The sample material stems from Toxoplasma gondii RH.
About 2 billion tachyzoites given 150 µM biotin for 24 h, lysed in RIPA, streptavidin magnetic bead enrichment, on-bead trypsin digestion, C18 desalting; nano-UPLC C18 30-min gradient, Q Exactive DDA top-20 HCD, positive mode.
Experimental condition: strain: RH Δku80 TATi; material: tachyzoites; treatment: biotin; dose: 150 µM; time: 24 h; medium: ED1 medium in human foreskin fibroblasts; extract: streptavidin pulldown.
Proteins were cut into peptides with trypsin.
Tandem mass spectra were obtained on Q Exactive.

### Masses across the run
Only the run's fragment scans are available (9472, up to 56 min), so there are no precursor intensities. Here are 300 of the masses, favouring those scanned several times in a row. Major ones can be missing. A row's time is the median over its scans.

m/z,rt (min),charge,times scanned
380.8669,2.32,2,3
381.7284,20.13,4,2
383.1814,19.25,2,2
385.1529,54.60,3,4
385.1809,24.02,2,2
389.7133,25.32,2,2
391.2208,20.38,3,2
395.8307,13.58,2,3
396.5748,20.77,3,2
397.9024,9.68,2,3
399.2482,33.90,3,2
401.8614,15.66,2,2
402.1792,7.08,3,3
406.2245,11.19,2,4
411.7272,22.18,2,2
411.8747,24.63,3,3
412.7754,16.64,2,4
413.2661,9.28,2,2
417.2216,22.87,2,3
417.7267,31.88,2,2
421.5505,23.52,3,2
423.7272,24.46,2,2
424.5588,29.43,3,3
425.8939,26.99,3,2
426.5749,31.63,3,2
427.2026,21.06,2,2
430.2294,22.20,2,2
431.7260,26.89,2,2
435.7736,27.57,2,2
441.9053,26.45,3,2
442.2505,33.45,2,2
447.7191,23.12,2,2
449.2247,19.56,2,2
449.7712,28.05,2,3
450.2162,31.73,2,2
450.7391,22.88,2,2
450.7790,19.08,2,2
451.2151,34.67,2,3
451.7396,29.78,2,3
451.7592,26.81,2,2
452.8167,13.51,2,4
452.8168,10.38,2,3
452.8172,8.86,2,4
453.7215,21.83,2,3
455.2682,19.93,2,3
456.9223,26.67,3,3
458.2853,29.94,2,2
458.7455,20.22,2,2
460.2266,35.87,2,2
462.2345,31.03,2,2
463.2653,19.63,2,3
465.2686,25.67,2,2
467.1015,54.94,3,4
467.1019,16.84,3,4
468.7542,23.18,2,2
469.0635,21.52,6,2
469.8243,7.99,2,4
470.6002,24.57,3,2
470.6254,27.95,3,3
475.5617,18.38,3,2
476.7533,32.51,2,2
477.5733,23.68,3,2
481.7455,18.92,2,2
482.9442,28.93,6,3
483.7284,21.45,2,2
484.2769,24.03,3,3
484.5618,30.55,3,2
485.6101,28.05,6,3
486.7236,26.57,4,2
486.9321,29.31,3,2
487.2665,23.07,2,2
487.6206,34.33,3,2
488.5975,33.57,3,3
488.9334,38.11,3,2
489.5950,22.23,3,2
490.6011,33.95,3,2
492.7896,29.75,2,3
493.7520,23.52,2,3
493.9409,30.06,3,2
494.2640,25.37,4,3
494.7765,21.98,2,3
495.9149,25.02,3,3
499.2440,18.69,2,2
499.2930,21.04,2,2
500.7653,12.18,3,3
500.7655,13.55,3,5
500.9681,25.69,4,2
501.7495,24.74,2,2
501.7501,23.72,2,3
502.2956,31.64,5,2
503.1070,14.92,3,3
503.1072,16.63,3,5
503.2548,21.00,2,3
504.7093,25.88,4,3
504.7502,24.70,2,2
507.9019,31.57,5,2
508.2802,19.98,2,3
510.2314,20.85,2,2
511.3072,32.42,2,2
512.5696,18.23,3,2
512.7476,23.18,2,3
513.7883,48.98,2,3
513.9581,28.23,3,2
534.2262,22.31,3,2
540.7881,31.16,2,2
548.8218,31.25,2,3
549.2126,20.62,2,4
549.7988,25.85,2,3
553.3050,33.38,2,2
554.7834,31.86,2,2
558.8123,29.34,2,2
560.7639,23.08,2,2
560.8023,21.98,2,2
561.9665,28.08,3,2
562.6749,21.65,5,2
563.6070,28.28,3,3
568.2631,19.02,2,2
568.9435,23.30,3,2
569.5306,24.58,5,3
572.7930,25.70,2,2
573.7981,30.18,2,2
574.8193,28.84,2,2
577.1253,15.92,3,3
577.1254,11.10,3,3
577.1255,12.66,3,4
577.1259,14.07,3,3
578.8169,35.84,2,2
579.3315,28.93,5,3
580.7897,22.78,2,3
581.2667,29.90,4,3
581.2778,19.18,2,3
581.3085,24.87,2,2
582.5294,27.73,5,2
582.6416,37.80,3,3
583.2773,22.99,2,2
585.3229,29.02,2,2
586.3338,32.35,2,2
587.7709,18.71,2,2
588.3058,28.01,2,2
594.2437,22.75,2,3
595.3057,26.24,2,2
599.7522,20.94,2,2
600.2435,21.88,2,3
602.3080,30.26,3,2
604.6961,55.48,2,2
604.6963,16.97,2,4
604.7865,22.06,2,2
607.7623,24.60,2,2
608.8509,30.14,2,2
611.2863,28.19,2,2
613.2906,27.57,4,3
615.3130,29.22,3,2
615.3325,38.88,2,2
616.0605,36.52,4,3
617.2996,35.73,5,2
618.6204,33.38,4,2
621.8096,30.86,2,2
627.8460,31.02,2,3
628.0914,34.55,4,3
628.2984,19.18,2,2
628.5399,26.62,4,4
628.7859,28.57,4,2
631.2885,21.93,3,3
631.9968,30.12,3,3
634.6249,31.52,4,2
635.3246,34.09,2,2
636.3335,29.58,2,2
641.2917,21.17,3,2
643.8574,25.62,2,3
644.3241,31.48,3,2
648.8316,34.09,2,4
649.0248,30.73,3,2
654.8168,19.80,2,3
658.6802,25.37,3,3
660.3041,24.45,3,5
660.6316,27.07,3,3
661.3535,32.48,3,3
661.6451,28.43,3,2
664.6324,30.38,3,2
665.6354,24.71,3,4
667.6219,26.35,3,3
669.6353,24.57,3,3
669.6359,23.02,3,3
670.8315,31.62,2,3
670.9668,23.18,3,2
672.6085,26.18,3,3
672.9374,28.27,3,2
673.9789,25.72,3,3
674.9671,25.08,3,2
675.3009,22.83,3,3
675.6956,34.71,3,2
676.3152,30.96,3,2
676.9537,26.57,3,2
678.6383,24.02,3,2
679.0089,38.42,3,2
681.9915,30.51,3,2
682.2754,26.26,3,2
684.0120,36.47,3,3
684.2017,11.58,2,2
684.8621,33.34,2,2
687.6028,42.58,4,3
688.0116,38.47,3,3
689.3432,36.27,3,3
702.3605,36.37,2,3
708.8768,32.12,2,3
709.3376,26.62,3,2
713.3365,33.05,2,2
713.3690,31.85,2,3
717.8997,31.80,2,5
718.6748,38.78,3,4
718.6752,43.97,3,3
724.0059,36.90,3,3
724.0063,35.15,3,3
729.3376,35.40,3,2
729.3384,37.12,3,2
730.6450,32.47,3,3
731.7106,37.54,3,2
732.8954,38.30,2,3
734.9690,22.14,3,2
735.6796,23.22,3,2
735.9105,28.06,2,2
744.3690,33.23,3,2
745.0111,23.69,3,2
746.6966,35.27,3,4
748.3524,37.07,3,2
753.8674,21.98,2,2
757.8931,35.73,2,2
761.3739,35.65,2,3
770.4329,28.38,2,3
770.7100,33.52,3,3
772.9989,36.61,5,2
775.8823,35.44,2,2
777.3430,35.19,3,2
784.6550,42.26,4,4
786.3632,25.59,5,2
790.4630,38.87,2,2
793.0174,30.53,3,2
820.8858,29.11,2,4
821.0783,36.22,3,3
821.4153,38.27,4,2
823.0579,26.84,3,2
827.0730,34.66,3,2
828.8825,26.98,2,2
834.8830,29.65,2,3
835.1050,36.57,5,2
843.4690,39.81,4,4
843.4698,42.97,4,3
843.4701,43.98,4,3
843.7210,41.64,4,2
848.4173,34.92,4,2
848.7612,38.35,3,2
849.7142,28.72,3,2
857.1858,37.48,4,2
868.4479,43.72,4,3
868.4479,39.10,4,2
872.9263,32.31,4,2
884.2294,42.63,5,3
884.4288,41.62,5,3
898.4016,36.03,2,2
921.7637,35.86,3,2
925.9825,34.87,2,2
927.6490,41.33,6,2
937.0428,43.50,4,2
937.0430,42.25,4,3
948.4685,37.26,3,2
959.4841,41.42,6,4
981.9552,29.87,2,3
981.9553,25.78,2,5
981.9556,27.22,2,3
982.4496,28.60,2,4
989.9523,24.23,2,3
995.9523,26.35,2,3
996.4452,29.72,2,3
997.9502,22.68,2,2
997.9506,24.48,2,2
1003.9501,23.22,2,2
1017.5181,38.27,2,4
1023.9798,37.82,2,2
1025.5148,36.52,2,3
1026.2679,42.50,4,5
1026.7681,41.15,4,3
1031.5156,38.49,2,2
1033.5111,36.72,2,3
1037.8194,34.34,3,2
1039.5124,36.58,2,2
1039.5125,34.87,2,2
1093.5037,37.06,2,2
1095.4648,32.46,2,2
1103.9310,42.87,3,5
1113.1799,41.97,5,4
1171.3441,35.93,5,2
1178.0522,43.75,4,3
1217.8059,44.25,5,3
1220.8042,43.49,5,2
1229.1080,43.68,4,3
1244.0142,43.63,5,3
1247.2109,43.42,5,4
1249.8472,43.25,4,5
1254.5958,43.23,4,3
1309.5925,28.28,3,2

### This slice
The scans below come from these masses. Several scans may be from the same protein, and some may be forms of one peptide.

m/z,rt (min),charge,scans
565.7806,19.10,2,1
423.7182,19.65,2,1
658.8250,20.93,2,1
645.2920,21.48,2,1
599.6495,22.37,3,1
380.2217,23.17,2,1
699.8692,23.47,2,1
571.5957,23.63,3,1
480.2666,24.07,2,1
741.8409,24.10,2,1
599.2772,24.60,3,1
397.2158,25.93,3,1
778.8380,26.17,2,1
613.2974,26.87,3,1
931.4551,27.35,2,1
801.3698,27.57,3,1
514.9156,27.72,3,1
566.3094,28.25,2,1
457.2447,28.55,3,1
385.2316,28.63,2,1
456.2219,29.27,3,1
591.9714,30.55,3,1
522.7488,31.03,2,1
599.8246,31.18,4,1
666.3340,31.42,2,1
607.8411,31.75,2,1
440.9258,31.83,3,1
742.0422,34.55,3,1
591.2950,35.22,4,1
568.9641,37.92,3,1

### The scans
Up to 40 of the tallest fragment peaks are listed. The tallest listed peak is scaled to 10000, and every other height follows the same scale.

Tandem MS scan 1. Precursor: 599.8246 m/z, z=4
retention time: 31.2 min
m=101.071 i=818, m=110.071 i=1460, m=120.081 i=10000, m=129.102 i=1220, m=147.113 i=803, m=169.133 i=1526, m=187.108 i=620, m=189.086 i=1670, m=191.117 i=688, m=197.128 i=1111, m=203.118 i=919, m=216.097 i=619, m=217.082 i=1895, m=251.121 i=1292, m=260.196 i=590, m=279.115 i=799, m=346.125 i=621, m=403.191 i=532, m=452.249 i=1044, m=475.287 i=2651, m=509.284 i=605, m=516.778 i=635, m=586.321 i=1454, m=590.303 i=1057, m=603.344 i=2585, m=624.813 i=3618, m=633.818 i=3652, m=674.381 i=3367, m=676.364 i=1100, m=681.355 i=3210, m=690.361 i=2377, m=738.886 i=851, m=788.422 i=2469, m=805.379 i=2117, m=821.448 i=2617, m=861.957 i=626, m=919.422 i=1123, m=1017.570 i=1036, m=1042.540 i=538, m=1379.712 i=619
Peptide call: SEESAVKPTLHSIPVFAQSQLK (confidence 99%)
Protein: Uncharacterized protein (TGVEG_292950, V5B071)
Fragment annotation: imm(Q) = 101.071, imm(H) = 110.071, imm(F) = 120.081, y1-H2O = 129.102, y1 = 147.113, internal PV-CO = 169.133, a2 = 189.086, internal PV = 197.128, internal QS = 216.097, b2 = 217.082, y2 = 260.196, b3 = 346.125, y12³⁺ = 452.249, y4 = 475.287, y9²⁺ = 509.284, y5-NH3 = 586.321, b11²⁺ = 590.303, y5 = 603.344, b12-H2O²⁺ = 624.813, b12²⁺ = 633.818, y6 = 674.381, b13-H2O²⁺ = 681.355, b13²⁺ = 690.361, b14²⁺ = 738.886, b15²⁺ = 788.422, y7 = 821.448, b16²⁺ = 861.957, y9 = 1017.570, b10 = 1042.540, b13 = 1379.712

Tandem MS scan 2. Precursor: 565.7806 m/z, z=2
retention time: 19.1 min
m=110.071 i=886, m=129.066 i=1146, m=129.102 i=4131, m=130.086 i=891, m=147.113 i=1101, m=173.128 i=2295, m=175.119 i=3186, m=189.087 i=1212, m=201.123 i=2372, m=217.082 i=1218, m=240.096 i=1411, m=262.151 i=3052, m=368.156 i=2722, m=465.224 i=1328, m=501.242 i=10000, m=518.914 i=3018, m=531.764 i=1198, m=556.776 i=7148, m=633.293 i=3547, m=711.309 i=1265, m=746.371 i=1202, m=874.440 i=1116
Peptide call: QQQLNQESR (confidence 99%)
Protein: Uncharacterized protein (TGVEG_292950, V5B071)
Fragment annotation: y1 = 175.119, internal ES-CO = 189.087, internal ES = 217.082, b2-NH3 = 240.096, y2 = 262.151, b3-NH3 = 368.156, y4-H2O = 501.242, precursor-H2O²⁺ = 556.776, y5 = 633.293, y6 = 746.371, y7 = 874.440

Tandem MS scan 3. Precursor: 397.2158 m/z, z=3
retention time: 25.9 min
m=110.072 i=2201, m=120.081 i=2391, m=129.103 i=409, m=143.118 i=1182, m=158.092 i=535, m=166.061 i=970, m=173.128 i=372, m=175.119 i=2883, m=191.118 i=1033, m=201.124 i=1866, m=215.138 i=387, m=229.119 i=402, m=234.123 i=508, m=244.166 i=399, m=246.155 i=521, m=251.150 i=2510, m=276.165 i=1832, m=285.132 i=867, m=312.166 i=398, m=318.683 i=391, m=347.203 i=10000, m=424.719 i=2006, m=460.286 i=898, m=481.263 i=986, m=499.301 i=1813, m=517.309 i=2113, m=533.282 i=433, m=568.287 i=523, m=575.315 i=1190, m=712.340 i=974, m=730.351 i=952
Peptide call: IHFTSSGIATR (confidence 99%)
Protein: Uncharacterized protein (TGVEG_292950, V5B071)
Fragment annotation: imm(H) = 110.072, imm(F) = 120.081, y1-NH3 = 158.092, y1 = 175.119, b2 = 251.150, y2 = 276.165, internal HF = 285.132, y3 = 347.203, y4 = 460.286, y5-H2O = 499.301, y5 = 517.309, b5-H2O = 568.287, b7-H2O = 712.340, b7 = 730.351

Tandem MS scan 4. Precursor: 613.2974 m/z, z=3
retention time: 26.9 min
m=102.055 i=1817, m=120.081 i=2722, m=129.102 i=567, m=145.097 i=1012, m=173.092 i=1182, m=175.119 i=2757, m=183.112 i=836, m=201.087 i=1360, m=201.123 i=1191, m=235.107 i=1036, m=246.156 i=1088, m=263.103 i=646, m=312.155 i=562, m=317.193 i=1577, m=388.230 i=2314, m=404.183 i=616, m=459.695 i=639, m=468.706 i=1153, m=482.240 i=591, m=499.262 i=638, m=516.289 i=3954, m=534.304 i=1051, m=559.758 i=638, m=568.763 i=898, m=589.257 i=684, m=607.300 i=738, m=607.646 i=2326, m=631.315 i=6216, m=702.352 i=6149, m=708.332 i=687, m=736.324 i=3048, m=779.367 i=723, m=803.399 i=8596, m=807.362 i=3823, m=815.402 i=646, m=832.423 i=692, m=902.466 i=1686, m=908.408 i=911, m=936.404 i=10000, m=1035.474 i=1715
Peptide call: TRDESFAEVTADQAAAR (confidence 90%)
Protein: Uncharacterized protein (TGVEG_292950, V5B071)
Fragment annotation: imm(E) = 102.055, imm(F) = 120.081, internal TA-CO = 145.097, internal TA = 173.092, y1 = 175.119, internal VT-H2O = 183.112, internal AE = 201.087, internal VT = 201.123, internal SF = 235.107, y2 = 246.156, y3 = 317.193, y4 = 388.230, b7²⁺ = 404.183, b8²⁺ = 468.706, y5-NH3 = 499.262, y5 = 516.289, b10-H2O²⁺ = 559.758, b10²⁺ = 568.763, b5 = 589.257, y6 = 631.315, y7 = 702.352, a6 = 708.332, b6 = 736.324, a7 = 779.367, y8 = 803.399, b7 = 807.362, y9 = 902.466, a8 = 908.408, b8 = 936.404, b9 = 1035.474

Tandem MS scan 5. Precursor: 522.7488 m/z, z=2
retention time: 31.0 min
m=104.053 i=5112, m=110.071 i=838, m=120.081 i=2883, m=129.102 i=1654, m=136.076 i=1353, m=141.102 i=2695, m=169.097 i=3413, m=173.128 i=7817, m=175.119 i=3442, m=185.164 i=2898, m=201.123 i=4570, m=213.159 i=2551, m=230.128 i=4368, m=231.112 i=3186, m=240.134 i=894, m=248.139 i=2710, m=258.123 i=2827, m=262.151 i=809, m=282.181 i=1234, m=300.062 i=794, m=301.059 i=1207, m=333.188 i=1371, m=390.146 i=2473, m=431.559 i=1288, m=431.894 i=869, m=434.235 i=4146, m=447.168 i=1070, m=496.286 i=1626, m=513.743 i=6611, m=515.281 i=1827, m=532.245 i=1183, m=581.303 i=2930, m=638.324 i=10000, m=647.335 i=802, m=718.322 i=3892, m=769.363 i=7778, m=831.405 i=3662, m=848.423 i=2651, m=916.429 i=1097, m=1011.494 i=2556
Peptide call: QFMGFTASR (confidence 99%)
Protein: Uncharacterized protein (TGVEG_292950, V5B071)
Fragment annotation: imm(M) = 104.053, imm(F) = 120.081, y1 = 175.119, a2 = 248.139, b2-H2O = 258.123, y2 = 262.151, y3 = 333.188, b3-NH3 = 390.146, y4 = 434.235, b4-NH3 = 447.168, precursor-H2O²⁺ = 513.743, y5 = 581.303, y6 = 638.324, y7 = 769.363, y8 = 916.429

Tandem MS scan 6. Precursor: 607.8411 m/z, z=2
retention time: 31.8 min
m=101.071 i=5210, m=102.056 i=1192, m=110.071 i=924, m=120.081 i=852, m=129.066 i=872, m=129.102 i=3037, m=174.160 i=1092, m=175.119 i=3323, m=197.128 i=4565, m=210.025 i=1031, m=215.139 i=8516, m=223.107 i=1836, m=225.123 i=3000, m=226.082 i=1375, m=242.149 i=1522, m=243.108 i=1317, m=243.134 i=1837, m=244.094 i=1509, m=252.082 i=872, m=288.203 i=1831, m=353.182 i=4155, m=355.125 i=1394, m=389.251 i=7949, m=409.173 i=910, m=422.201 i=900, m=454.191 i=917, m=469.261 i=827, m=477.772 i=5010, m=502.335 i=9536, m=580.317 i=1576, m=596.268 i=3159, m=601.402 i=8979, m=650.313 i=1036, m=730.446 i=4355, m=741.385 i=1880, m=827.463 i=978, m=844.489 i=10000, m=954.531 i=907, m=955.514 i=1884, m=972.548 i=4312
Peptide call: ELQNEVITLR (confidence 99%)
Protein: Uncharacterized protein (TGVEG_292950, V5B071)
Fragment annotation: imm(Q) = 101.071, a1 = 102.056, y1 = 175.119, a2 = 215.139, b2-H2O = 225.123, internal NE-H2O = 226.082, internal LQ = 242.149, internal QN = 243.108, b2 = 243.134, internal NE = 244.094, y2 = 288.203, b3-H2O = 353.182, y3 = 389.251, y8-H2O²⁺ = 477.772, y4 = 502.335, b5-H2O = 596.268, y5 = 601.402, y6 = 730.446, y7-NH3 = 827.463, y7 = 844.489, y8-H2O = 954.531, y8-NH3 = 955.514, y8 = 972.548

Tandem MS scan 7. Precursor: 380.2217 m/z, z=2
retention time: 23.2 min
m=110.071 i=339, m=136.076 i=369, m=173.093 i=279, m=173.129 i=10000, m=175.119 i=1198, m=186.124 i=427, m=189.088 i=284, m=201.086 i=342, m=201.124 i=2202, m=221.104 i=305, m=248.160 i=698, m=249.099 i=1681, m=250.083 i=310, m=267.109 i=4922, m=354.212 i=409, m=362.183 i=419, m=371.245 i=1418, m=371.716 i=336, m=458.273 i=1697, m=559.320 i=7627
Peptide call: SLTSPVR (confidence 98%)
Protein: Uncharacterized protein (TGVEG_292950, V5B071)
Fragment annotation: a2 = 173.129, y1 = 175.119, internal TS = 189.088, b2 = 201.124, y3-NH3 = 354.212, y3 = 371.245, y4 = 458.273, y5 = 559.320

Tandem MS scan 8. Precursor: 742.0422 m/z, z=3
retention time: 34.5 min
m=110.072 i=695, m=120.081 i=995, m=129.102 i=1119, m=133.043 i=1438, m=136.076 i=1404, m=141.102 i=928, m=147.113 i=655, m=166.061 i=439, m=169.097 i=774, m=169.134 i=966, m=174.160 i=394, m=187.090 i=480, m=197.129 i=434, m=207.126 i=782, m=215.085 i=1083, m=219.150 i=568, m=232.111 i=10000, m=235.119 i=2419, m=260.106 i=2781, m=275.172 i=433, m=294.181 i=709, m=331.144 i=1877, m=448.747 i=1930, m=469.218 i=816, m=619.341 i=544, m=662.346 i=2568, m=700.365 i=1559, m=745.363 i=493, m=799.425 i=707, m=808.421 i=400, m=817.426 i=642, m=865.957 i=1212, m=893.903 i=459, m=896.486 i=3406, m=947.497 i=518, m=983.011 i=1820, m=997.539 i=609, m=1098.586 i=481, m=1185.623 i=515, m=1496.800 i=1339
Peptide call: C(+57.02)VAYPHPTLSTTPVSFTAFK (confidence 99%)
Protein: Uncharacterized protein (TGVEG_292950, V5B071)
Fragment annotation: imm(H) = 110.072, imm(F) = 120.081, y1-H2O = 129.102, a1 = 133.043, imm(Y) = 136.076, y1 = 147.113, internal PV-CO = 169.134, internal PV = 197.129, a2 = 232.111, internal PH = 235.119, b2 = 260.106, y2 = 294.181, b3 = 331.144, y8²⁺ = 448.747, internal AYPH = 469.218, y6 = 700.365, y7 = 799.425, y15-H2O²⁺ = 808.421, y15²⁺ = 817.426, y16²⁺ = 865.957, y8 = 896.486, y17²⁺ = 947.497, y18²⁺ = 983.011, y9 = 997.539, y10 = 1098.586, y11 = 1185.623, y14 = 1496.800

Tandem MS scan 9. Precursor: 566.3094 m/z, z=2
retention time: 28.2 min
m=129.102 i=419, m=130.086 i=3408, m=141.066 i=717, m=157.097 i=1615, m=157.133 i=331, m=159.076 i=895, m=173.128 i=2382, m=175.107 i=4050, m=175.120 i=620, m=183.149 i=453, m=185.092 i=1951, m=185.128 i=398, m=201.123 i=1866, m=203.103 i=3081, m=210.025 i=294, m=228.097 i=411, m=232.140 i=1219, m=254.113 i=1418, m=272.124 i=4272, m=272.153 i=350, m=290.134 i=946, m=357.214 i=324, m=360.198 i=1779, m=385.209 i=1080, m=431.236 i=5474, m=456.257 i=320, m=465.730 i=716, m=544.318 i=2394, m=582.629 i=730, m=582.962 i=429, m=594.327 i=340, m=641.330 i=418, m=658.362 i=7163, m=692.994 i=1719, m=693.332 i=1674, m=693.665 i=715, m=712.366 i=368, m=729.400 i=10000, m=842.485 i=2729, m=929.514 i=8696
Peptide call: TTSLANLAQGR (confidence 99%)
Protein: Uncharacterized protein (TGVEG_292950, V5B071)
Fragment annotation: internal LA-CO = 157.133, internal SL-CO = 173.128, a2 = 175.107, y1 = 175.120, b2-H2O = 185.092, internal LA = 185.128, internal SL = 201.123, b2 = 203.103, y2 = 232.140, b3-H2O = 272.124, b3 = 290.134, y3 = 360.198, b4-H2O = 385.209, y4 = 431.236, y9-H2O²⁺ = 456.257, y5 = 544.318, y6-NH3 = 641.330, y6 = 658.362, y7 = 729.400, y8 = 842.485, y9 = 929.514

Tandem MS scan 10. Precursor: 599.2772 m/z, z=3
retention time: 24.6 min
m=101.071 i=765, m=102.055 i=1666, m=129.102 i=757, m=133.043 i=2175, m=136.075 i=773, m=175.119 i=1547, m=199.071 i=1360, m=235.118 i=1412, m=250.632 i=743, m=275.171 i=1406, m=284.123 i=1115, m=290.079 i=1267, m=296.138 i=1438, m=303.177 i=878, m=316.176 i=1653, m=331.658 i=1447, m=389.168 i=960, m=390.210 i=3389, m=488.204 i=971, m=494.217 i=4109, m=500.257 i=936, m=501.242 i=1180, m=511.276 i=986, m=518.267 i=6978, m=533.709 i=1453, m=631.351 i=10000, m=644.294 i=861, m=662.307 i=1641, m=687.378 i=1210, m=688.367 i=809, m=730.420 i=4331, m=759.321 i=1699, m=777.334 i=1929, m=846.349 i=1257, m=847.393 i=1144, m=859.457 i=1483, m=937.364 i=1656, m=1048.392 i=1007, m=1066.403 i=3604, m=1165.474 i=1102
Peptide call: HPVC(+57.02)PADC(+57.02)EVLQSQR (confidence 99%)
Protein: Uncharacterized protein (TGVEG_292950, V5B071)
Fragment annotation: imm(Q) = 101.071, imm(E) = 102.055, imm(C(cam)) = 133.043, y1 = 175.119, b2 = 235.118, y4-H2O²⁺ = 250.632, internal PAD = 284.123, internal C(+57.02)E = 290.079, b5²⁺ = 296.138, y2 = 303.177, y5²⁺ = 316.176, b6²⁺ = 331.658, b7²⁺ = 389.168, y3 = 390.210, b4 = 494.217, y4-H2O = 500.257, y4-NH3 = 501.242, y4 = 518.267, b9²⁺ = 533.709, y5 = 631.351, b6-H2O = 644.294, b6 = 662.307, y6 = 730.420, b7-H2O = 759.321, b7 = 777.334, y7 = 859.457, b8 = 937.364, b9-H2O = 1048.392, b9 = 1066.403, b10 = 1165.474

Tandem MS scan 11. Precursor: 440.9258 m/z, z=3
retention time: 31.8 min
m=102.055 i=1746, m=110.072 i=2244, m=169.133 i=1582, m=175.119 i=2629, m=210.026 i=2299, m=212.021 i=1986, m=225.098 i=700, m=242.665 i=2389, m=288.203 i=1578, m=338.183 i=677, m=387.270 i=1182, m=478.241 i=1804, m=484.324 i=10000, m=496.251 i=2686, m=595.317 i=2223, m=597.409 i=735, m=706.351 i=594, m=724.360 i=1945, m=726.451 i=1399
Peptide call: HSISAVELPVLR (confidence 99%)
Protein: Uncharacterized protein (TGVEG_292950, V5B071)
Fragment annotation: imm(E) = 102.055, imm(H) = 110.072, y1 = 175.119, b2 = 225.098, y4²⁺ = 242.665, y2 = 288.203, b3 = 338.183, y3 = 387.270, b5-H2O = 478.241, y4 = 484.324, b5 = 496.251, b6 = 595.317, y5 = 597.409, b7-H2O = 706.351, b7 = 724.360, y6 = 726.451

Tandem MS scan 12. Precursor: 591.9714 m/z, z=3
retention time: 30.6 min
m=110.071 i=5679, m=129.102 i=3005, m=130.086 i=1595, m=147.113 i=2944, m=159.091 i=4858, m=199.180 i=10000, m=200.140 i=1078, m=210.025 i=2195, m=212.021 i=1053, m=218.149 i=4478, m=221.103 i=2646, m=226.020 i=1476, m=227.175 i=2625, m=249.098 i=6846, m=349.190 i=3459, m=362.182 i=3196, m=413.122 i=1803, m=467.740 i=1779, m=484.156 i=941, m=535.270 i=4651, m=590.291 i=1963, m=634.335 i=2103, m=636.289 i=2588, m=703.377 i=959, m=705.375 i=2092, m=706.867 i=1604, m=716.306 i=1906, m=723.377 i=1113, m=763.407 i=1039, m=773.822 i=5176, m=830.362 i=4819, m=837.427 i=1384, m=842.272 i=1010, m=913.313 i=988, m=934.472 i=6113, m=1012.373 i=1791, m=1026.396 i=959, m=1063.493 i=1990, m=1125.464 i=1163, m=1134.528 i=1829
Peptide call: (-17.03)-QHLVELHPNSTVNFR (confidence 99%)
Protein: Uncharacterized protein (TGVEG_292950, V5B071)
Fragment annotation: imm(H) = 110.071, a2 = 221.103, b2 = 249.098, b3 = 362.182, y8²⁺ = 467.740, b5 = 590.291, b6 = 703.377, y12²⁺ = 706.867, y6 = 723.377, y13²⁺ = 763.407, y7 = 837.427, y8 = 934.472
Probable second peptide in the scan: ILDC(+57.02)HADDQAVWMAK/3 at m/z 591.61, with y1 = 147.113, y2 = 218.149, b2 = 227.175, y3 = 349.190, y4 = 535.270, y5 = 634.335, y6 = 705.375, y9 = 1063.493, y10 = 1134.528

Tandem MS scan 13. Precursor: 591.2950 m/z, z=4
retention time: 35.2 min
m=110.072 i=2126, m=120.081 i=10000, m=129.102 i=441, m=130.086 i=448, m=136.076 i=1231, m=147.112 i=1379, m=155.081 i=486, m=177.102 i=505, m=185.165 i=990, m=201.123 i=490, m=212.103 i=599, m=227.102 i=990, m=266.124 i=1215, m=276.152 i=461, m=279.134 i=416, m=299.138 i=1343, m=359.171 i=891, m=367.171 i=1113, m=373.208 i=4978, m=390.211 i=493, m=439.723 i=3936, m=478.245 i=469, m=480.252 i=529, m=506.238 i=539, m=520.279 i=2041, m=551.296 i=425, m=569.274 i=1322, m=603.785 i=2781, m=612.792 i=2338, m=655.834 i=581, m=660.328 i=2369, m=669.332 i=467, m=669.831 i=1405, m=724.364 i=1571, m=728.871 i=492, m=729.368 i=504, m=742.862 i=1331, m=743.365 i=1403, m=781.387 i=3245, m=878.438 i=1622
Peptide call: AGHTLASTNFHSLFPGGFFPEK (confidence 99%)
Protein: Uncharacterized protein (TGVEG_292950, V5B071)
Fragment annotation: imm(H) = 110.072, imm(F) = 120.081, y1-H2O = 129.102, y1-NH3 = 130.086, y1 = 147.112, internal PG = 155.081, internal SL = 201.123, internal PGG = 212.103, internal PE = 227.102, b3 = 266.124, y2 = 276.152, internal FPGG = 359.171, b4 = 367.171, y3 = 373.208, y8²⁺ = 439.723, b5 = 480.252, internal PGGFF = 506.238, y4 = 520.279, b6 = 551.296, b11²⁺ = 569.274, b12-H2O²⁺ = 603.785, b12²⁺ = 612.792, b13-H2O²⁺ = 660.328, b13²⁺ = 669.332, y6 = 724.364, b14²⁺ = 742.862, b14²⁺ 13C = 743.365, y7 = 781.387, y8 = 878.438

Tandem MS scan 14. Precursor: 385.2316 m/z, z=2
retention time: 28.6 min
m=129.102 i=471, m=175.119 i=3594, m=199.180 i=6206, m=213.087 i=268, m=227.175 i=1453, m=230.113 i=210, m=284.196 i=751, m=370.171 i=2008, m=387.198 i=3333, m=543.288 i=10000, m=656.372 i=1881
Peptide call: LLGVPDR (confidence 99%)
Protein: Uncharacterized protein (TGVEG_292950, V5B071)
Fragment annotation: y1 = 175.119, a2 = 199.180, internal PD = 213.087, b2 = 227.175, b3 = 284.196, y3-NH3 = 370.171, y3 = 387.198, y5 = 543.288, y6 = 656.372

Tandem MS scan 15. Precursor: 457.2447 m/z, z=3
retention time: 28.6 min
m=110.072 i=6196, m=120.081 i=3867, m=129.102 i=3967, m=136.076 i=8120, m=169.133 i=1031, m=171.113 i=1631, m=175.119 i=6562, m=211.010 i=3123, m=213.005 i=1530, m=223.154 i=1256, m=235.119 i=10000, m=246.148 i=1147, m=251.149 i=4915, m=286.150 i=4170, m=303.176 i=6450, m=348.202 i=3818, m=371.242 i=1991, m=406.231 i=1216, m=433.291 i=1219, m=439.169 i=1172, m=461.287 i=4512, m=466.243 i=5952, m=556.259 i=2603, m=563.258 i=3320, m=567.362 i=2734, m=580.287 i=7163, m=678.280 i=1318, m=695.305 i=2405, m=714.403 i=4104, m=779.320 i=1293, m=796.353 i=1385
Peptide call: LPHLLTDNYQR (confidence 99%)
Protein: Uncharacterized protein (TGVEG_292950, V5B071)
Fragment annotation: imm(H) = 110.072, imm(Y) = 136.076, y1 = 175.119, internal HL-CO = 223.154, internal PH = 235.119, internal HL = 251.149, y2-NH3 = 286.150, y2 = 303.176, b3 = 348.202, a4 = 433.291, b4 = 461.287, y3 = 466.243, y4-NH3 = 563.258, y4 = 580.287, y5-NH3 = 678.280, y5 = 695.305, y6-NH3 = 779.320, y6 = 796.353

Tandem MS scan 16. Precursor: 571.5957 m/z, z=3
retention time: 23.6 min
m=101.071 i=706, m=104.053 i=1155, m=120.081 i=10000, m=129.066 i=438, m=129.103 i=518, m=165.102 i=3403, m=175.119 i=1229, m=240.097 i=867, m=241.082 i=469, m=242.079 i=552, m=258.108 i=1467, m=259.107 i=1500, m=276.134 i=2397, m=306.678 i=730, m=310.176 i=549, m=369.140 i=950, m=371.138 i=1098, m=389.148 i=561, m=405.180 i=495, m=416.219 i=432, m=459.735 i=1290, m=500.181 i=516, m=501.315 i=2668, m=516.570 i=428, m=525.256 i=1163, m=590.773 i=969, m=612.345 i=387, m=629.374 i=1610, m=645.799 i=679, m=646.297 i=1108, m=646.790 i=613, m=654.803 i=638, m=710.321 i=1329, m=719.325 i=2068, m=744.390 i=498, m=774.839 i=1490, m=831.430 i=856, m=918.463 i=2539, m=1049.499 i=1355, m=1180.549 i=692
Peptide call: FQEQMMSSDQPTKR (confidence 99%)
Protein: Uncharacterized protein (TGVEG_292950, V5B071)
Fragment annotation: imm(Q) = 101.071, imm(M) = 104.053, imm(F) = 120.081, y1 = 175.119, internal QE-H2O = 240.097, internal QE = 258.108, b2-NH3 = 259.107, b2 = 276.134, y5-NH3²⁺ = 306.678, internal EQM-H2O = 371.138, internal EQM = 389.148, b3 = 405.180, y7²⁺ = 416.219, y8²⁺ = 459.735, y4 = 501.315, y9²⁺ = 525.256, y10²⁺ = 590.773, y5-NH3 = 612.345, y5 = 629.374, y11-H2O²⁺ = 645.799, y11-NH3²⁺ = 646.297, y11²⁺ = 654.803, y12-H2O²⁺ = 710.321, y12²⁺ = 719.325, y13-NH3²⁺ = 774.839, y7 = 831.430, y8 = 918.463, y9 = 1049.499, y10 = 1180.549

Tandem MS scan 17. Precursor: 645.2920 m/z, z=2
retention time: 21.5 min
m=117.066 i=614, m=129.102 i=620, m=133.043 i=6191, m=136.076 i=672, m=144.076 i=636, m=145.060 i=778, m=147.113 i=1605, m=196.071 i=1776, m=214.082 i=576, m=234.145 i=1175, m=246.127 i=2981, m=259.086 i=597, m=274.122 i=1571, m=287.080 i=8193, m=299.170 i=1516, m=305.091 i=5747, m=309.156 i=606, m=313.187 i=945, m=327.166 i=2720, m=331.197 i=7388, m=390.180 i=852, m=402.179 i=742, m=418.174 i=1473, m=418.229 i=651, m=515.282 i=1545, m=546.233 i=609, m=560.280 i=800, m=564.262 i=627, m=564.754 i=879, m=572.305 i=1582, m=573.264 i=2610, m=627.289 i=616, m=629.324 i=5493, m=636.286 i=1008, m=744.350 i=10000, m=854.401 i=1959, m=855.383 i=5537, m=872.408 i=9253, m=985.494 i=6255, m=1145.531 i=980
Peptide call: GSC(+57.02)LQDGGPSPSK (confidence 99%)
Protein: Uncharacterized protein (TGVEG_292950, V5B071)
Fragment annotation: a2 = 117.066, y1-H2O = 129.102, imm(C(cam)) = 133.043, b2 = 145.060, y1 = 147.113, y2 = 234.145, internal C(+57.02)L-CO = 246.127, internal C(+57.02)L = 274.122, b3-H2O = 287.080, b3 = 305.091, y3-H2O = 313.187, y3 = 331.197, a4 = 390.180, internal C(+57.02)LQ = 402.179, b4 = 418.174, y4 = 418.229, y5 = 515.282, b5 = 546.233, y11-H2O²⁺ = 564.262, y11-NH3²⁺ = 564.754, y6 = 572.305, y11²⁺ = 573.264, y7 = 629.324, precursor-H2O²⁺ = 636.286, y8 = 744.350, y9-H2O = 854.401, y9-NH3 = 855.383, y9 = 872.408, y10 = 985.494, y11 = 1145.531

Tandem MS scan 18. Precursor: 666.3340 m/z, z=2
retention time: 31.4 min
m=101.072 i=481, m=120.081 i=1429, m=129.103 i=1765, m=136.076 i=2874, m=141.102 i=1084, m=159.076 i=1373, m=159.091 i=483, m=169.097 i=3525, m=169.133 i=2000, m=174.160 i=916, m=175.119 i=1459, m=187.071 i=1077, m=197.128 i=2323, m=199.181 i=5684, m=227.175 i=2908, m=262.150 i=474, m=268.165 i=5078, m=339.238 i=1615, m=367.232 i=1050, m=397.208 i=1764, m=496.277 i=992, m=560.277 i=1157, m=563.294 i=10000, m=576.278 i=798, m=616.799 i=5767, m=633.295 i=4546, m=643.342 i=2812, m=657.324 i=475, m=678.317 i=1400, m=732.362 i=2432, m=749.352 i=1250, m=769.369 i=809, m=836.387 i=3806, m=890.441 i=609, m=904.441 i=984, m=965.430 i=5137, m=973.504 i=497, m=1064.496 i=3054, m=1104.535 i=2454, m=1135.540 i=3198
Peptide call: VPAVESADPFSGR (confidence 99%)
Protein: Uncharacterized protein (TGVEG_292950, V5B071)
Fragment annotation: imm(F) = 120.081, internal PA-CO = 141.102, internal SA = 159.076, internal PA = 169.097, a2 = 169.133, y1 = 175.119, internal AD = 187.071, b2 = 197.128, b3 = 268.165, a4 = 339.238, b4 = 367.232, internal PAVE = 397.208, b5 = 496.277, y5 = 563.294, y12²⁺ = 616.799, precursor-H2O²⁺ = 657.324, y6 = 678.317, y7 = 749.352, b8 = 769.369, y8 = 836.387, y9 = 965.430, y10 = 1064.496, y11 = 1135.540

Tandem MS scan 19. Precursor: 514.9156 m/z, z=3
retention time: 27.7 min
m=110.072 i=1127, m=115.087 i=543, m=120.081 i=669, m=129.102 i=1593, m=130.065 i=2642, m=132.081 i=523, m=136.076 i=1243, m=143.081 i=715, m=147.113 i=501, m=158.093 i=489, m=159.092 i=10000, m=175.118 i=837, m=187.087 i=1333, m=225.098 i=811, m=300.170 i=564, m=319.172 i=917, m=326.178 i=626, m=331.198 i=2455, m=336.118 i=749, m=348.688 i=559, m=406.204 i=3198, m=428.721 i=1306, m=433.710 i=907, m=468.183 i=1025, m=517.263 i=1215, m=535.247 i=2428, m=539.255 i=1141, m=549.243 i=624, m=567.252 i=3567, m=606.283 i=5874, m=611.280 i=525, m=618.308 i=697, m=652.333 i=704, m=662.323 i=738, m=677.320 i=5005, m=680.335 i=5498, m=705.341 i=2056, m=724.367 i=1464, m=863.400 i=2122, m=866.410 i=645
Peptide call: HSGEGVLWAAESGSR (confidence 99%)
Protein: Uncharacterized protein (TGVEG_292950, V5B071)
Fragment annotation: imm(H) = 110.072, internal AA-CO = 115.087, internal AA = 143.081, y1-NH3 = 158.093, imm(W) = 159.092, y1 = 175.118, b2 = 225.098, internal LW = 300.170, y3 = 319.172, y4 = 406.204, b8²⁺ = 433.710, b5 = 468.183, y5 = 535.247, a6 = 539.255, b6-H2O = 549.243, b6 = 567.252, y6 = 606.283, b7-H2O = 662.323, y7 = 677.320, b7 = 680.335, y8 = 863.400, b8 = 866.410
Probable second peptide in the scan: FKDGYLISTGEPSK/3 at m/z 514.60, with y1 = 147.113, y3 = 331.198, y5 = 517.263, b5 = 611.280, y6 = 618.308, y7 = 705.341, b6 = 724.367

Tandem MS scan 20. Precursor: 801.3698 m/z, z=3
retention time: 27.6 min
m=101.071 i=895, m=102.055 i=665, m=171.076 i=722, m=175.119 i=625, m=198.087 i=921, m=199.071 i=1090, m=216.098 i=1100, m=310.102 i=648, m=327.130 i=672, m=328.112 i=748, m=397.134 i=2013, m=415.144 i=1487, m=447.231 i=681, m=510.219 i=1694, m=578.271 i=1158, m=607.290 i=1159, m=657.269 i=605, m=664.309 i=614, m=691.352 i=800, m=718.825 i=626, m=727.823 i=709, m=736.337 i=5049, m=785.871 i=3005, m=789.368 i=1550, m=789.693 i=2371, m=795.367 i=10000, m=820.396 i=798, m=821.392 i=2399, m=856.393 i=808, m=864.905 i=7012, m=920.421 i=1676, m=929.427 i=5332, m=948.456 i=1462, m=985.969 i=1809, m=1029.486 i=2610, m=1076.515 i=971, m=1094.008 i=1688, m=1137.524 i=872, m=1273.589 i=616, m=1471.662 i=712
Peptide call: QSESLESAVGSNHQQEIMNSAR (confidence 99%)
Protein: Uncharacterized protein (TGVEG_292950, V5B071)
Fragment annotation: a1 = 101.071, imm(E) = 102.055, y1 = 175.119, b2-H2O = 198.087, b2-NH3 = 199.071, b2 = 216.098, b3-H2O = 327.130, b3-NH3 = 328.112, b4-NH3 = 415.144, y4 = 447.231, y5 = 578.271, y10²⁺ = 607.290, b6-NH3 = 657.269, y11²⁺ = 664.309, y6 = 691.352, b14-H2O²⁺ = 718.825, b14²⁺ = 727.823, y13²⁺ = 736.337, y14²⁺ = 785.871, precursor-H2O³⁺ = 795.367, y7 = 820.396, y15²⁺ = 821.392, y16²⁺ = 864.905, y17-H2O²⁺ = 920.421, y17²⁺ = 929.427, y8 = 948.456, y18²⁺ = 985.969, y19²⁺ = 1029.486, y9 = 1076.515, y20²⁺ = 1094.008, y21²⁺ = 1137.524, y13 = 1471.662

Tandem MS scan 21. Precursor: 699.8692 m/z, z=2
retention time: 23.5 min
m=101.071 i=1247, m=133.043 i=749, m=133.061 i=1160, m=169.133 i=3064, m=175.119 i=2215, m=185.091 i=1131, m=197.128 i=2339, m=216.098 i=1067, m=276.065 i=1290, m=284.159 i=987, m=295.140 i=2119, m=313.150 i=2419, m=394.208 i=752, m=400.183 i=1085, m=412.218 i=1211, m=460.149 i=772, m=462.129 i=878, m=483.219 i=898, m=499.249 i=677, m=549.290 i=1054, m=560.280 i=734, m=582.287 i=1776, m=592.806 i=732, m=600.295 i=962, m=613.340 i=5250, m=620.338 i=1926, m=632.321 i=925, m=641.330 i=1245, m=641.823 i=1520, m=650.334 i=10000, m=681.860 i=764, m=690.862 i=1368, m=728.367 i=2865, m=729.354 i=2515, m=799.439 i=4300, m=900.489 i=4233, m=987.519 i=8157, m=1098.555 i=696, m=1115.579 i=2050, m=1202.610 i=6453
Peptide call: VPSQSTVSPQNVR (confidence 99%)
Protein: Uncharacterized protein (TGVEG_292950, V5B071)
Fragment annotation: imm(Q) = 101.071, a2 = 169.133, y1 = 175.119, internal PS = 185.091, b2 = 197.128, internal SQ = 216.098, b3 = 284.159, internal PSQ-H2O = 295.140, internal PSQ = 313.150, b4-H2O = 394.208, internal PSQS = 400.183, b4 = 412.218, b5 = 499.249, y10-H2O²⁺ = 549.290, b6-H2O = 582.287, y11-H2O²⁺ = 592.806, b6 = 600.295, y5 = 613.340, y12-H2O²⁺ = 641.330, y12-NH3²⁺ = 641.823, y12²⁺ = 650.334, precursor-H2O²⁺ = 690.862, y7 = 799.439, y8 = 900.489, y9 = 987.519, y10-NH3 = 1098.555, y10 = 1115.579, y11 = 1202.610

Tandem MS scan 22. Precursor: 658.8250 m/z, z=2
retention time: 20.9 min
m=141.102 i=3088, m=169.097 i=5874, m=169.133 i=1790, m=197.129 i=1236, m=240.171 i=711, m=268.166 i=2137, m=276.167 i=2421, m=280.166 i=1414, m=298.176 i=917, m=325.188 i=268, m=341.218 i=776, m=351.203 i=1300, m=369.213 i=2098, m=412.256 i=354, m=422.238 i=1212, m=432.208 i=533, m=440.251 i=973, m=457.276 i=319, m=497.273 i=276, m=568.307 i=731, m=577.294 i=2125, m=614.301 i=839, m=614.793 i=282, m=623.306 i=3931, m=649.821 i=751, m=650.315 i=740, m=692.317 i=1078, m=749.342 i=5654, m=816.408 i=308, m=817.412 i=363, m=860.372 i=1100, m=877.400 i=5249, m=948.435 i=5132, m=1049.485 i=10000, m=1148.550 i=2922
Peptide call: APVTAQGDTAETR (confidence 99%)
Protein: Uncharacterized protein (TGVEG_292950, V5B071)
Fragment annotation: a2 = 141.102, b2 = 169.097, internal PV-CO = 169.133, internal PV = 197.129, a3 = 240.171, b3 = 268.166, y2 = 276.167, internal PVT-H2O = 280.166, internal PVT = 298.176, a4 = 341.218, b4-H2O = 351.203, b4 = 369.213, a5 = 412.256, b5-H2O = 422.238, b5 = 440.251, internal PVTAQ = 497.273, b6 = 568.307, y5 = 577.294, y12-H2O²⁺ = 614.301, y12-NH3²⁺ = 614.793, y12²⁺ = 623.306, precursor-H2O²⁺ = 649.821, precursor-NH3²⁺ = 650.315, y6 = 692.317, y7 = 749.342, y8-NH3 = 860.372, y8 = 877.400, y9 = 948.435, y10 = 1049.485, y11 = 1148.550

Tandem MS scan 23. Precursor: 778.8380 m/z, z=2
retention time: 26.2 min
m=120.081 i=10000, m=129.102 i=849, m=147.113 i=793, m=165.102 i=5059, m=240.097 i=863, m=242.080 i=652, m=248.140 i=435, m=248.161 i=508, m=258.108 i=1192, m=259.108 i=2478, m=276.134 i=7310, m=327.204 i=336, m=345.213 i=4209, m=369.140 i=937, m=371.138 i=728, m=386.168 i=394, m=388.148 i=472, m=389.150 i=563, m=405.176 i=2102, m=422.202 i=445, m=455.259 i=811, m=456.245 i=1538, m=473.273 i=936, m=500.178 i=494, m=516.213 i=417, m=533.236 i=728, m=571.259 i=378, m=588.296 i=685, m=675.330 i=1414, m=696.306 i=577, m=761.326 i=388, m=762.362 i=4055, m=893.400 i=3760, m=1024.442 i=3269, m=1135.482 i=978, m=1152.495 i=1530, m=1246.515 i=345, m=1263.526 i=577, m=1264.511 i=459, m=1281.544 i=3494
Relative to scan 16, the neutral mass is about 156.10 Da lighter. Recurring here: scan 16's b2 and b3. Shifted by that mass: scan 16's y4 to 345.213 (y3 here), y5 to 473.273 (y4 here), y7 to 675.330 (y6 here), y8 to 762.362 (y7 here), y9 to 893.400 (y8 here).
Peptide call: FQEQMMSSDQPTK (confidence 99%)
Protein: Uncharacterized protein (TGVEG_292950, V5B071)
Fragment annotation: imm(F) = 120.081, y1-H2O = 129.102, y1 = 147.113, internal QE-H2O = 240.097, a2 = 248.140, y2 = 248.161, internal QE = 258.108, b2-NH3 = 259.108, b2 = 276.134, y3-H2O = 327.204, y3 = 345.213, internal EQM-H2O = 371.138, internal QEQ = 386.168, b3-NH3 = 388.148, internal EQM = 389.150, b3 = 405.176, y4-H2O = 455.259, y4-NH3 = 456.245, y4 = 473.273, b4-NH3 = 516.213, b4 = 533.236, y5 = 588.296, y6 = 675.330, y12-H2O²⁺ = 696.306, y7 = 762.362, y8 = 893.400, y9 = 1024.442, y10-NH3 = 1135.482, y10 = 1152.495, y11-H2O = 1263.526, y11-NH3 = 1264.511, y11 = 1281.544

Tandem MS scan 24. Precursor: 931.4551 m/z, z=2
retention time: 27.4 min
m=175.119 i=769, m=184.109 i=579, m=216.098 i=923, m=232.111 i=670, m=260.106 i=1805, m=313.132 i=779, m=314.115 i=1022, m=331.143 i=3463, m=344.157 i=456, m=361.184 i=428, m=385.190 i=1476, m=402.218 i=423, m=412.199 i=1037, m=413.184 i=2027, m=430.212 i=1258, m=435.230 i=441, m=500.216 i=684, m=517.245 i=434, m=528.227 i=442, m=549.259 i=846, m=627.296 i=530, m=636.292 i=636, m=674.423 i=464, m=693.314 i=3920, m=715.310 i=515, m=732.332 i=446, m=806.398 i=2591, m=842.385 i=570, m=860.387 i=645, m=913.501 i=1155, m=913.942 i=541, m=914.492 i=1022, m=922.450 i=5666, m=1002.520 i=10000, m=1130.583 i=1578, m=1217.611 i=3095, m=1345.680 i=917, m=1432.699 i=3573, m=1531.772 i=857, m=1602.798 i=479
Peptide call: QMAVSQSQPVLGSSTGER (confidence 99%)
Protein: Uncharacterized protein (TGVEG_292950, V5B071)
Fragment annotation: y1 = 175.119, internal SQ = 216.098, a2 = 232.111, b2 = 260.106, b3-H2O = 313.132, b3-NH3 = 314.115, b3 = 331.143, y3-NH3 = 344.157, y3 = 361.184, a4 = 402.218, b4-H2O = 412.199, b4-NH3 = 413.184, b4 = 430.212, b5-NH3 = 500.216, b5 = 517.245, y5 = 549.259, b6-H2O = 627.296, y6 = 636.292, y7 = 693.314, b7-NH3 = 715.310, b7 = 732.332, y8 = 806.398, b8-H2O = 842.385, b8 = 860.387, precursor-H2O²⁺ = 922.450, y10 = 1002.520, y11 = 1130.583, y12 = 1217.611, y13 = 1345.680, y14 = 1432.699, y15 = 1531.772, y16 = 1602.798

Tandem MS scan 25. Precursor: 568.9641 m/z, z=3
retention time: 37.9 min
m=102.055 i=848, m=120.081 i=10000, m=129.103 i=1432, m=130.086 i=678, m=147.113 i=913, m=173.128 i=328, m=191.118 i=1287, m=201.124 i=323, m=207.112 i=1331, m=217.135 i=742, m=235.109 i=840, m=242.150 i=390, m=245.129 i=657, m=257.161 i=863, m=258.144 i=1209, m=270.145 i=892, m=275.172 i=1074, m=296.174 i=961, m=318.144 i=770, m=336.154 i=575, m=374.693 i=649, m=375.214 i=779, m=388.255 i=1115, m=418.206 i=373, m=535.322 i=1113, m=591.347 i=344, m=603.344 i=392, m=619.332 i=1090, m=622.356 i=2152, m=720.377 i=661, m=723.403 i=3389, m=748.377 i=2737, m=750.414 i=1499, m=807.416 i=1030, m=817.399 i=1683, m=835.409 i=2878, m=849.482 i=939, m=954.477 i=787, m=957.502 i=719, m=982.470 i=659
Peptide call: AFRPFESFTSFLQK (confidence 99%)
Protein: Uncharacterized protein (TGVEG_292950, V5B071)
Fragment annotation: imm(E) = 102.055, imm(F) = 120.081, y1-H2O = 129.103, y1-NH3 = 130.086, y1 = 147.113, a2 = 191.118, internal SF-CO = 207.112, internal PF-CO = 217.135, internal SF = 235.109, internal LQ = 242.150, internal PF = 245.129, y2-H2O = 257.161, y2-NH3 = 258.144, y2 = 275.172, internal SFT-H2O = 318.144, internal SFT = 336.154, b6²⁺ = 374.693, b3 = 375.214, y3 = 388.255, b7²⁺ = 418.206, y4 = 535.322, b5 = 619.332, y5 = 622.356, a6 = 720.377, y6 = 723.403, b6 = 748.377, a7 = 807.416, b7-H2O = 817.399, b7 = 835.409, a8 = 954.477, y8 = 957.502, b8 = 982.470

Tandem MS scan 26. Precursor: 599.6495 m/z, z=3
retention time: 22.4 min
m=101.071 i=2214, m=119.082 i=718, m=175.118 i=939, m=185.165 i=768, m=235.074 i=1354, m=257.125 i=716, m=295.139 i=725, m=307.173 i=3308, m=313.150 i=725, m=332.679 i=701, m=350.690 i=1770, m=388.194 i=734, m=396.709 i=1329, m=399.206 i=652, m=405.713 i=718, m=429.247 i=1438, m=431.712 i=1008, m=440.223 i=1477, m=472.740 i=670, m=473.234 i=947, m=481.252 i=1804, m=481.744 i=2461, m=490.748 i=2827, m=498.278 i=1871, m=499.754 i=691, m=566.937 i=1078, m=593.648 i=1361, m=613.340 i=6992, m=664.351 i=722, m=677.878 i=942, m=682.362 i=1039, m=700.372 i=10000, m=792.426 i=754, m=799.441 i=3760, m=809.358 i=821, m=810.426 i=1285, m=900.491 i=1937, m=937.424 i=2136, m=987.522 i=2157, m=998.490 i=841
Relative to scan 21, the neutral mass is about 398.20 Da heavier. Shared peaks include scan 21's y1, y5, y7, y8 and y9. Moved by the same mass: that scan's b3 to 682.362 (b6 here), b4 to 810.426 (b7 here), b6 to 998.490 (b9 here).
Peptide call: QNRVPSQSTVSPQNVR (confidence 99%)
Protein: Uncharacterized protein (TGVEG_292950, V5B071)
Fragment annotation: a1 = 101.071, y1 = 175.118, internal PSQ-H2O = 295.139, y5²⁺ = 307.173, internal PSQ = 313.150, b6-H2O²⁺ = 332.679, y6²⁺ = 350.690, b7-H2O²⁺ = 396.709, b3 = 399.206, b7²⁺ = 405.713, b8-H2O²⁺ = 440.223, b4-NH3 = 481.252, b9-H2O²⁺ = 490.748, b4 = 498.278, b9²⁺ = 499.754, precursor-H2O³⁺ = 593.648, y5 = 613.340, b6-H2O = 664.351, b6 = 682.362, y6 = 700.372, y7 = 799.441, b7 = 810.426, y8 = 900.491, y9 = 987.522, b9 = 998.490

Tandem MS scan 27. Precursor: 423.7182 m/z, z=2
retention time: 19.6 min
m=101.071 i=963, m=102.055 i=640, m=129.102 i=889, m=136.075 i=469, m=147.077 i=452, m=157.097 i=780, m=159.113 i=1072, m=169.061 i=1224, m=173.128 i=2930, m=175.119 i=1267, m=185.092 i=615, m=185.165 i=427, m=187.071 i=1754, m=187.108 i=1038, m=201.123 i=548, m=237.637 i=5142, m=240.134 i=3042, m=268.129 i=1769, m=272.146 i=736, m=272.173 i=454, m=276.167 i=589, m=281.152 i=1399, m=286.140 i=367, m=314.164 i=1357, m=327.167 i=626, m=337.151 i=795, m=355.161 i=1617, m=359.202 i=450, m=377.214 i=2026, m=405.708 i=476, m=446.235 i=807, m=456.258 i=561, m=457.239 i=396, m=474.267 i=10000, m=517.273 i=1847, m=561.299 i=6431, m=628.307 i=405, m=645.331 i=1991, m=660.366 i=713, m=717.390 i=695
Peptide call: EGVSPTTR (confidence 99%)
Protein: Uncharacterized protein (TGVEG_292950, V5B071)
Fragment annotation: a1 = 102.055, internal GV-CO = 129.102, internal GV = 157.097, internal VS-CO = 159.113, b2-H2O = 169.061, y1 = 175.119, internal SP = 185.092, b2 = 187.071, internal VS = 187.108, y4²⁺ = 237.637, b3-H2O = 268.129, y5-H2O²⁺ = 272.146, y2 = 276.167, y5²⁺ = 281.152, b3 = 286.140, b4-H2O = 355.161, y7²⁺ = 359.202, y3 = 377.214, y4-H2O = 456.258, y4-NH3 = 457.239, y4 = 474.267, y5 = 561.299, y6 = 660.366, y7 = 717.390

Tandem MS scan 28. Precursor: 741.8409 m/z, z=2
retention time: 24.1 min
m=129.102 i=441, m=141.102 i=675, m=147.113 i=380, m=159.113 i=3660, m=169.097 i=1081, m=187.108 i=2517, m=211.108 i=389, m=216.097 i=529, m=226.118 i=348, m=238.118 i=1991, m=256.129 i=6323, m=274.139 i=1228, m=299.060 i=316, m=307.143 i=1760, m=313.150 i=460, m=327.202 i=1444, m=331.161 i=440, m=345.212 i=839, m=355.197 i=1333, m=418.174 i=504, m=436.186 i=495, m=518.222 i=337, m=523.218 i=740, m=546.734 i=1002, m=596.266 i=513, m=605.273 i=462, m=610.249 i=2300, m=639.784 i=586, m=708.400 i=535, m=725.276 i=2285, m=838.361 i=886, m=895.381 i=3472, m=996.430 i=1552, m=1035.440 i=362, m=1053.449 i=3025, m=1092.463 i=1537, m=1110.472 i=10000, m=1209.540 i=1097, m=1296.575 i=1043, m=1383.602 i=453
Peptide call: VSSVGGTGLDSSEC(+57.02)K (confidence 99%)
Protein: Uncharacterized protein (TGVEG_292950, V5B071)
Fragment annotation: y1-H2O = 129.102, y1 = 147.113, a2 = 159.113, b2-H2O = 169.097, b2 = 187.108, internal GGT = 216.097, b3-H2O = 256.129, b3 = 274.139, y2 = 307.143, internal SSVG = 331.161, b4-H2O = 355.197, y3-H2O = 418.174, y3 = 436.186, y10-H2O²⁺ = 518.222, y4 = 523.218, y11-H2O²⁺ = 546.734, y12-H2O²⁺ = 596.266, y12²⁺ = 605.273, y5 = 610.249, y13-H2O²⁺ = 639.784, y6 = 725.276, y7 = 838.361, y8 = 895.381, y9 = 996.430, y10-H2O = 1035.440, y10 = 1053.449, y11-H2O = 1092.463, y11 = 1110.472, y12 = 1209.540, y13 = 1296.575, y14 = 1383.602

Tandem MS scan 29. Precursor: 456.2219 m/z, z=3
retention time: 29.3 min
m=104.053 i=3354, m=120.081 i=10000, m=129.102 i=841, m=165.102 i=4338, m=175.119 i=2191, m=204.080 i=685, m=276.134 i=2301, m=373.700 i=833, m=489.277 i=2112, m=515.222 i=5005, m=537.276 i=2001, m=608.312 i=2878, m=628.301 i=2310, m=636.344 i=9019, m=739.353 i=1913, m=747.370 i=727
Peptide call: DRNEIMASFQR (confidence 98%)
Protein: Uncharacterized protein (TGVEG_292950, V5B071)
Fragment annotation: imm(M) = 104.053, imm(F) = 120.081, y1 = 175.119, internal FQ = 276.134, b4 = 515.222, y4 = 537.276, y5 = 608.312, b5 = 628.301, y6 = 739.353

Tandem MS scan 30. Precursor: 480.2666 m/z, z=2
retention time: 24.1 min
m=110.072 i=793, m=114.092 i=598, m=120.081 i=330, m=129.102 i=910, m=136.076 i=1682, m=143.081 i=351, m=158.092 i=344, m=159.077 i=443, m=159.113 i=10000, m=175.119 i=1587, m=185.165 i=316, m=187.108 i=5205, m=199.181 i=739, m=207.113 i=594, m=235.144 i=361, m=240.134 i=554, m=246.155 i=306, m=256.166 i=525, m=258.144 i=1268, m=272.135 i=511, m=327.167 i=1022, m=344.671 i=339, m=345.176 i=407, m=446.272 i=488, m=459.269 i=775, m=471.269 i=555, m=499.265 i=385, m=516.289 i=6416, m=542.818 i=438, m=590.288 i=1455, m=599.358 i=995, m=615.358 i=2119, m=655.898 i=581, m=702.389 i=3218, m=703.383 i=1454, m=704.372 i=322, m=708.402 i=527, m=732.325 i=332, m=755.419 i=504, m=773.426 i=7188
Peptide call: SVASVGGINR (confidence 99%)
Protein: Uncharacterized protein (TGVEG_292950, V5B071)
Fragment annotation: y1-NH3 = 158.092, internal AS = 159.077, a2 = 159.113, y1 = 175.119, b2 = 187.108, b3-H2O = 240.134, b3 = 258.144, y2-NH3 = 272.135, b4-H2O = 327.167, b4 = 345.176, y4 = 459.269, y5-NH3 = 499.265, y5 = 516.289, y6 = 615.358, y7 = 702.389, y8-H2O = 755.419, y8 = 773.426

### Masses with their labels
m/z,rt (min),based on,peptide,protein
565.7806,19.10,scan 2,QQQLNQESR,Uncharacterized protein (V5B071)
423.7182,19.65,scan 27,EGVSPTTR,Uncharacterized protein (V5B071)
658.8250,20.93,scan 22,APVTAQGDTAETR,Uncharacterized protein (V5B071)
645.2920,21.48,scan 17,GSC(+57.02)LQDGGPSPSK,Uncharacterized protein (V5B071)
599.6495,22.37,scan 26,QNRVPSQSTVSPQNVR,Uncharacterized protein (V5B071)
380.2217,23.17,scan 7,SLTSPVR,Uncharacterized protein (V5B071)
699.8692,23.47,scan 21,VPSQSTVSPQNVR,Uncharacterized protein (V5B071)
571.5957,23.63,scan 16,FQEQMMSSDQPTKR,Uncharacterized protein (V5B071)
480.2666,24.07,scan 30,SVASVGGINR,Uncharacterized protein (V5B071)
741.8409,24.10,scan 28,VSSVGGTGLDSSEC(+57.02)K,Uncharacterized protein (V5B071)
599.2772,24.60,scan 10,HPVC(+57.02)PADC(+57.02)EVLQSQR,Uncharacterized protein (V5B071)
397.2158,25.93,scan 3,IHFTSSGIATR,Uncharacterized protein (V5B071)
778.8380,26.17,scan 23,FQEQMMSSDQPTK,Uncharacterized protein (V5B071)
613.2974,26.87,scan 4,TRDESFAEVTADQAAAR,Uncharacterized protein (V5B071)
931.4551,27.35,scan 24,QMAVSQSQPVLGSSTGER,Uncharacterized protein (V5B071)
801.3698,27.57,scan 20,QSESLESAVGSNHQQEIMNSAR,Uncharacterized protein (V5B071)
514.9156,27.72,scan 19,HSGEGVLWAAESGSR,Uncharacterized protein (V5B071)
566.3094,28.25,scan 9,TTSLANLAQGR,Uncharacterized protein (V5B071)
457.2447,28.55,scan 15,LPHLLTDNYQR,Uncharacterized protein (V5B071)
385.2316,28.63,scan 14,LLGVPDR,Uncharacterized protein (V5B071)
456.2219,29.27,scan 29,DRNEIMASFQR,Uncharacterized protein (V5B071)
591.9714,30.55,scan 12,(-17.03)-QHLVELHPNSTVNFR,Uncharacterized protein (V5B071)
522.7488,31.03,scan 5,QFMGFTASR,Uncharacterized protein (V5B071)
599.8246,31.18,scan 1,SEESAVKPTLHSIPVFAQSQLK,Uncharacterized protein (V5B071)
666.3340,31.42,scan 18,VPAVESADPFSGR,Uncharacterized protein (V5B071)
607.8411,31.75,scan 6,ELQNEVITLR,Uncharacterized protein (V5B071)
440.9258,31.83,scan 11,HSISAVELPVLR,Uncharacterized protein (V5B071)
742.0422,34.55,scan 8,C(+57.02)VAYPHPTLSTTPVSFTAFK,Uncharacterized protein (V5B071)
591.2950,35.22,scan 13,AGHTLASTNFHSLFPGGFFPEK,Uncharacterized protein (V5B071)
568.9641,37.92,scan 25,AFRPFESFTSFLQK,Uncharacterized protein (V5B071)

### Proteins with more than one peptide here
- Scans 1, 2, 3, 4, 5, 6, 7, 8, 9, 10, 11, 12, 13, 14, 15, 16, 17, 18, 19, 20, 21, 22, 23, 24, 25, 26, 27, 28, 29 and 30: 30 peptides of Uncharacterized protein (TGVEG_292950, V5B071). These scans cover residues 66-74, 112-126, 197-209, 798-807, 1011-1032, 1066-1076, 1145-1162, 1175-1184, 1239-1250, 1264-1298, 1394-1408, 1444-1465, 1537-1571, 1670-1683, 1687-1702, 1707-1719, 1733-1780, 1783-1789, 1795-1809, 1812-1818, 1827-1837 and 1856-1877 of its 1979 residues.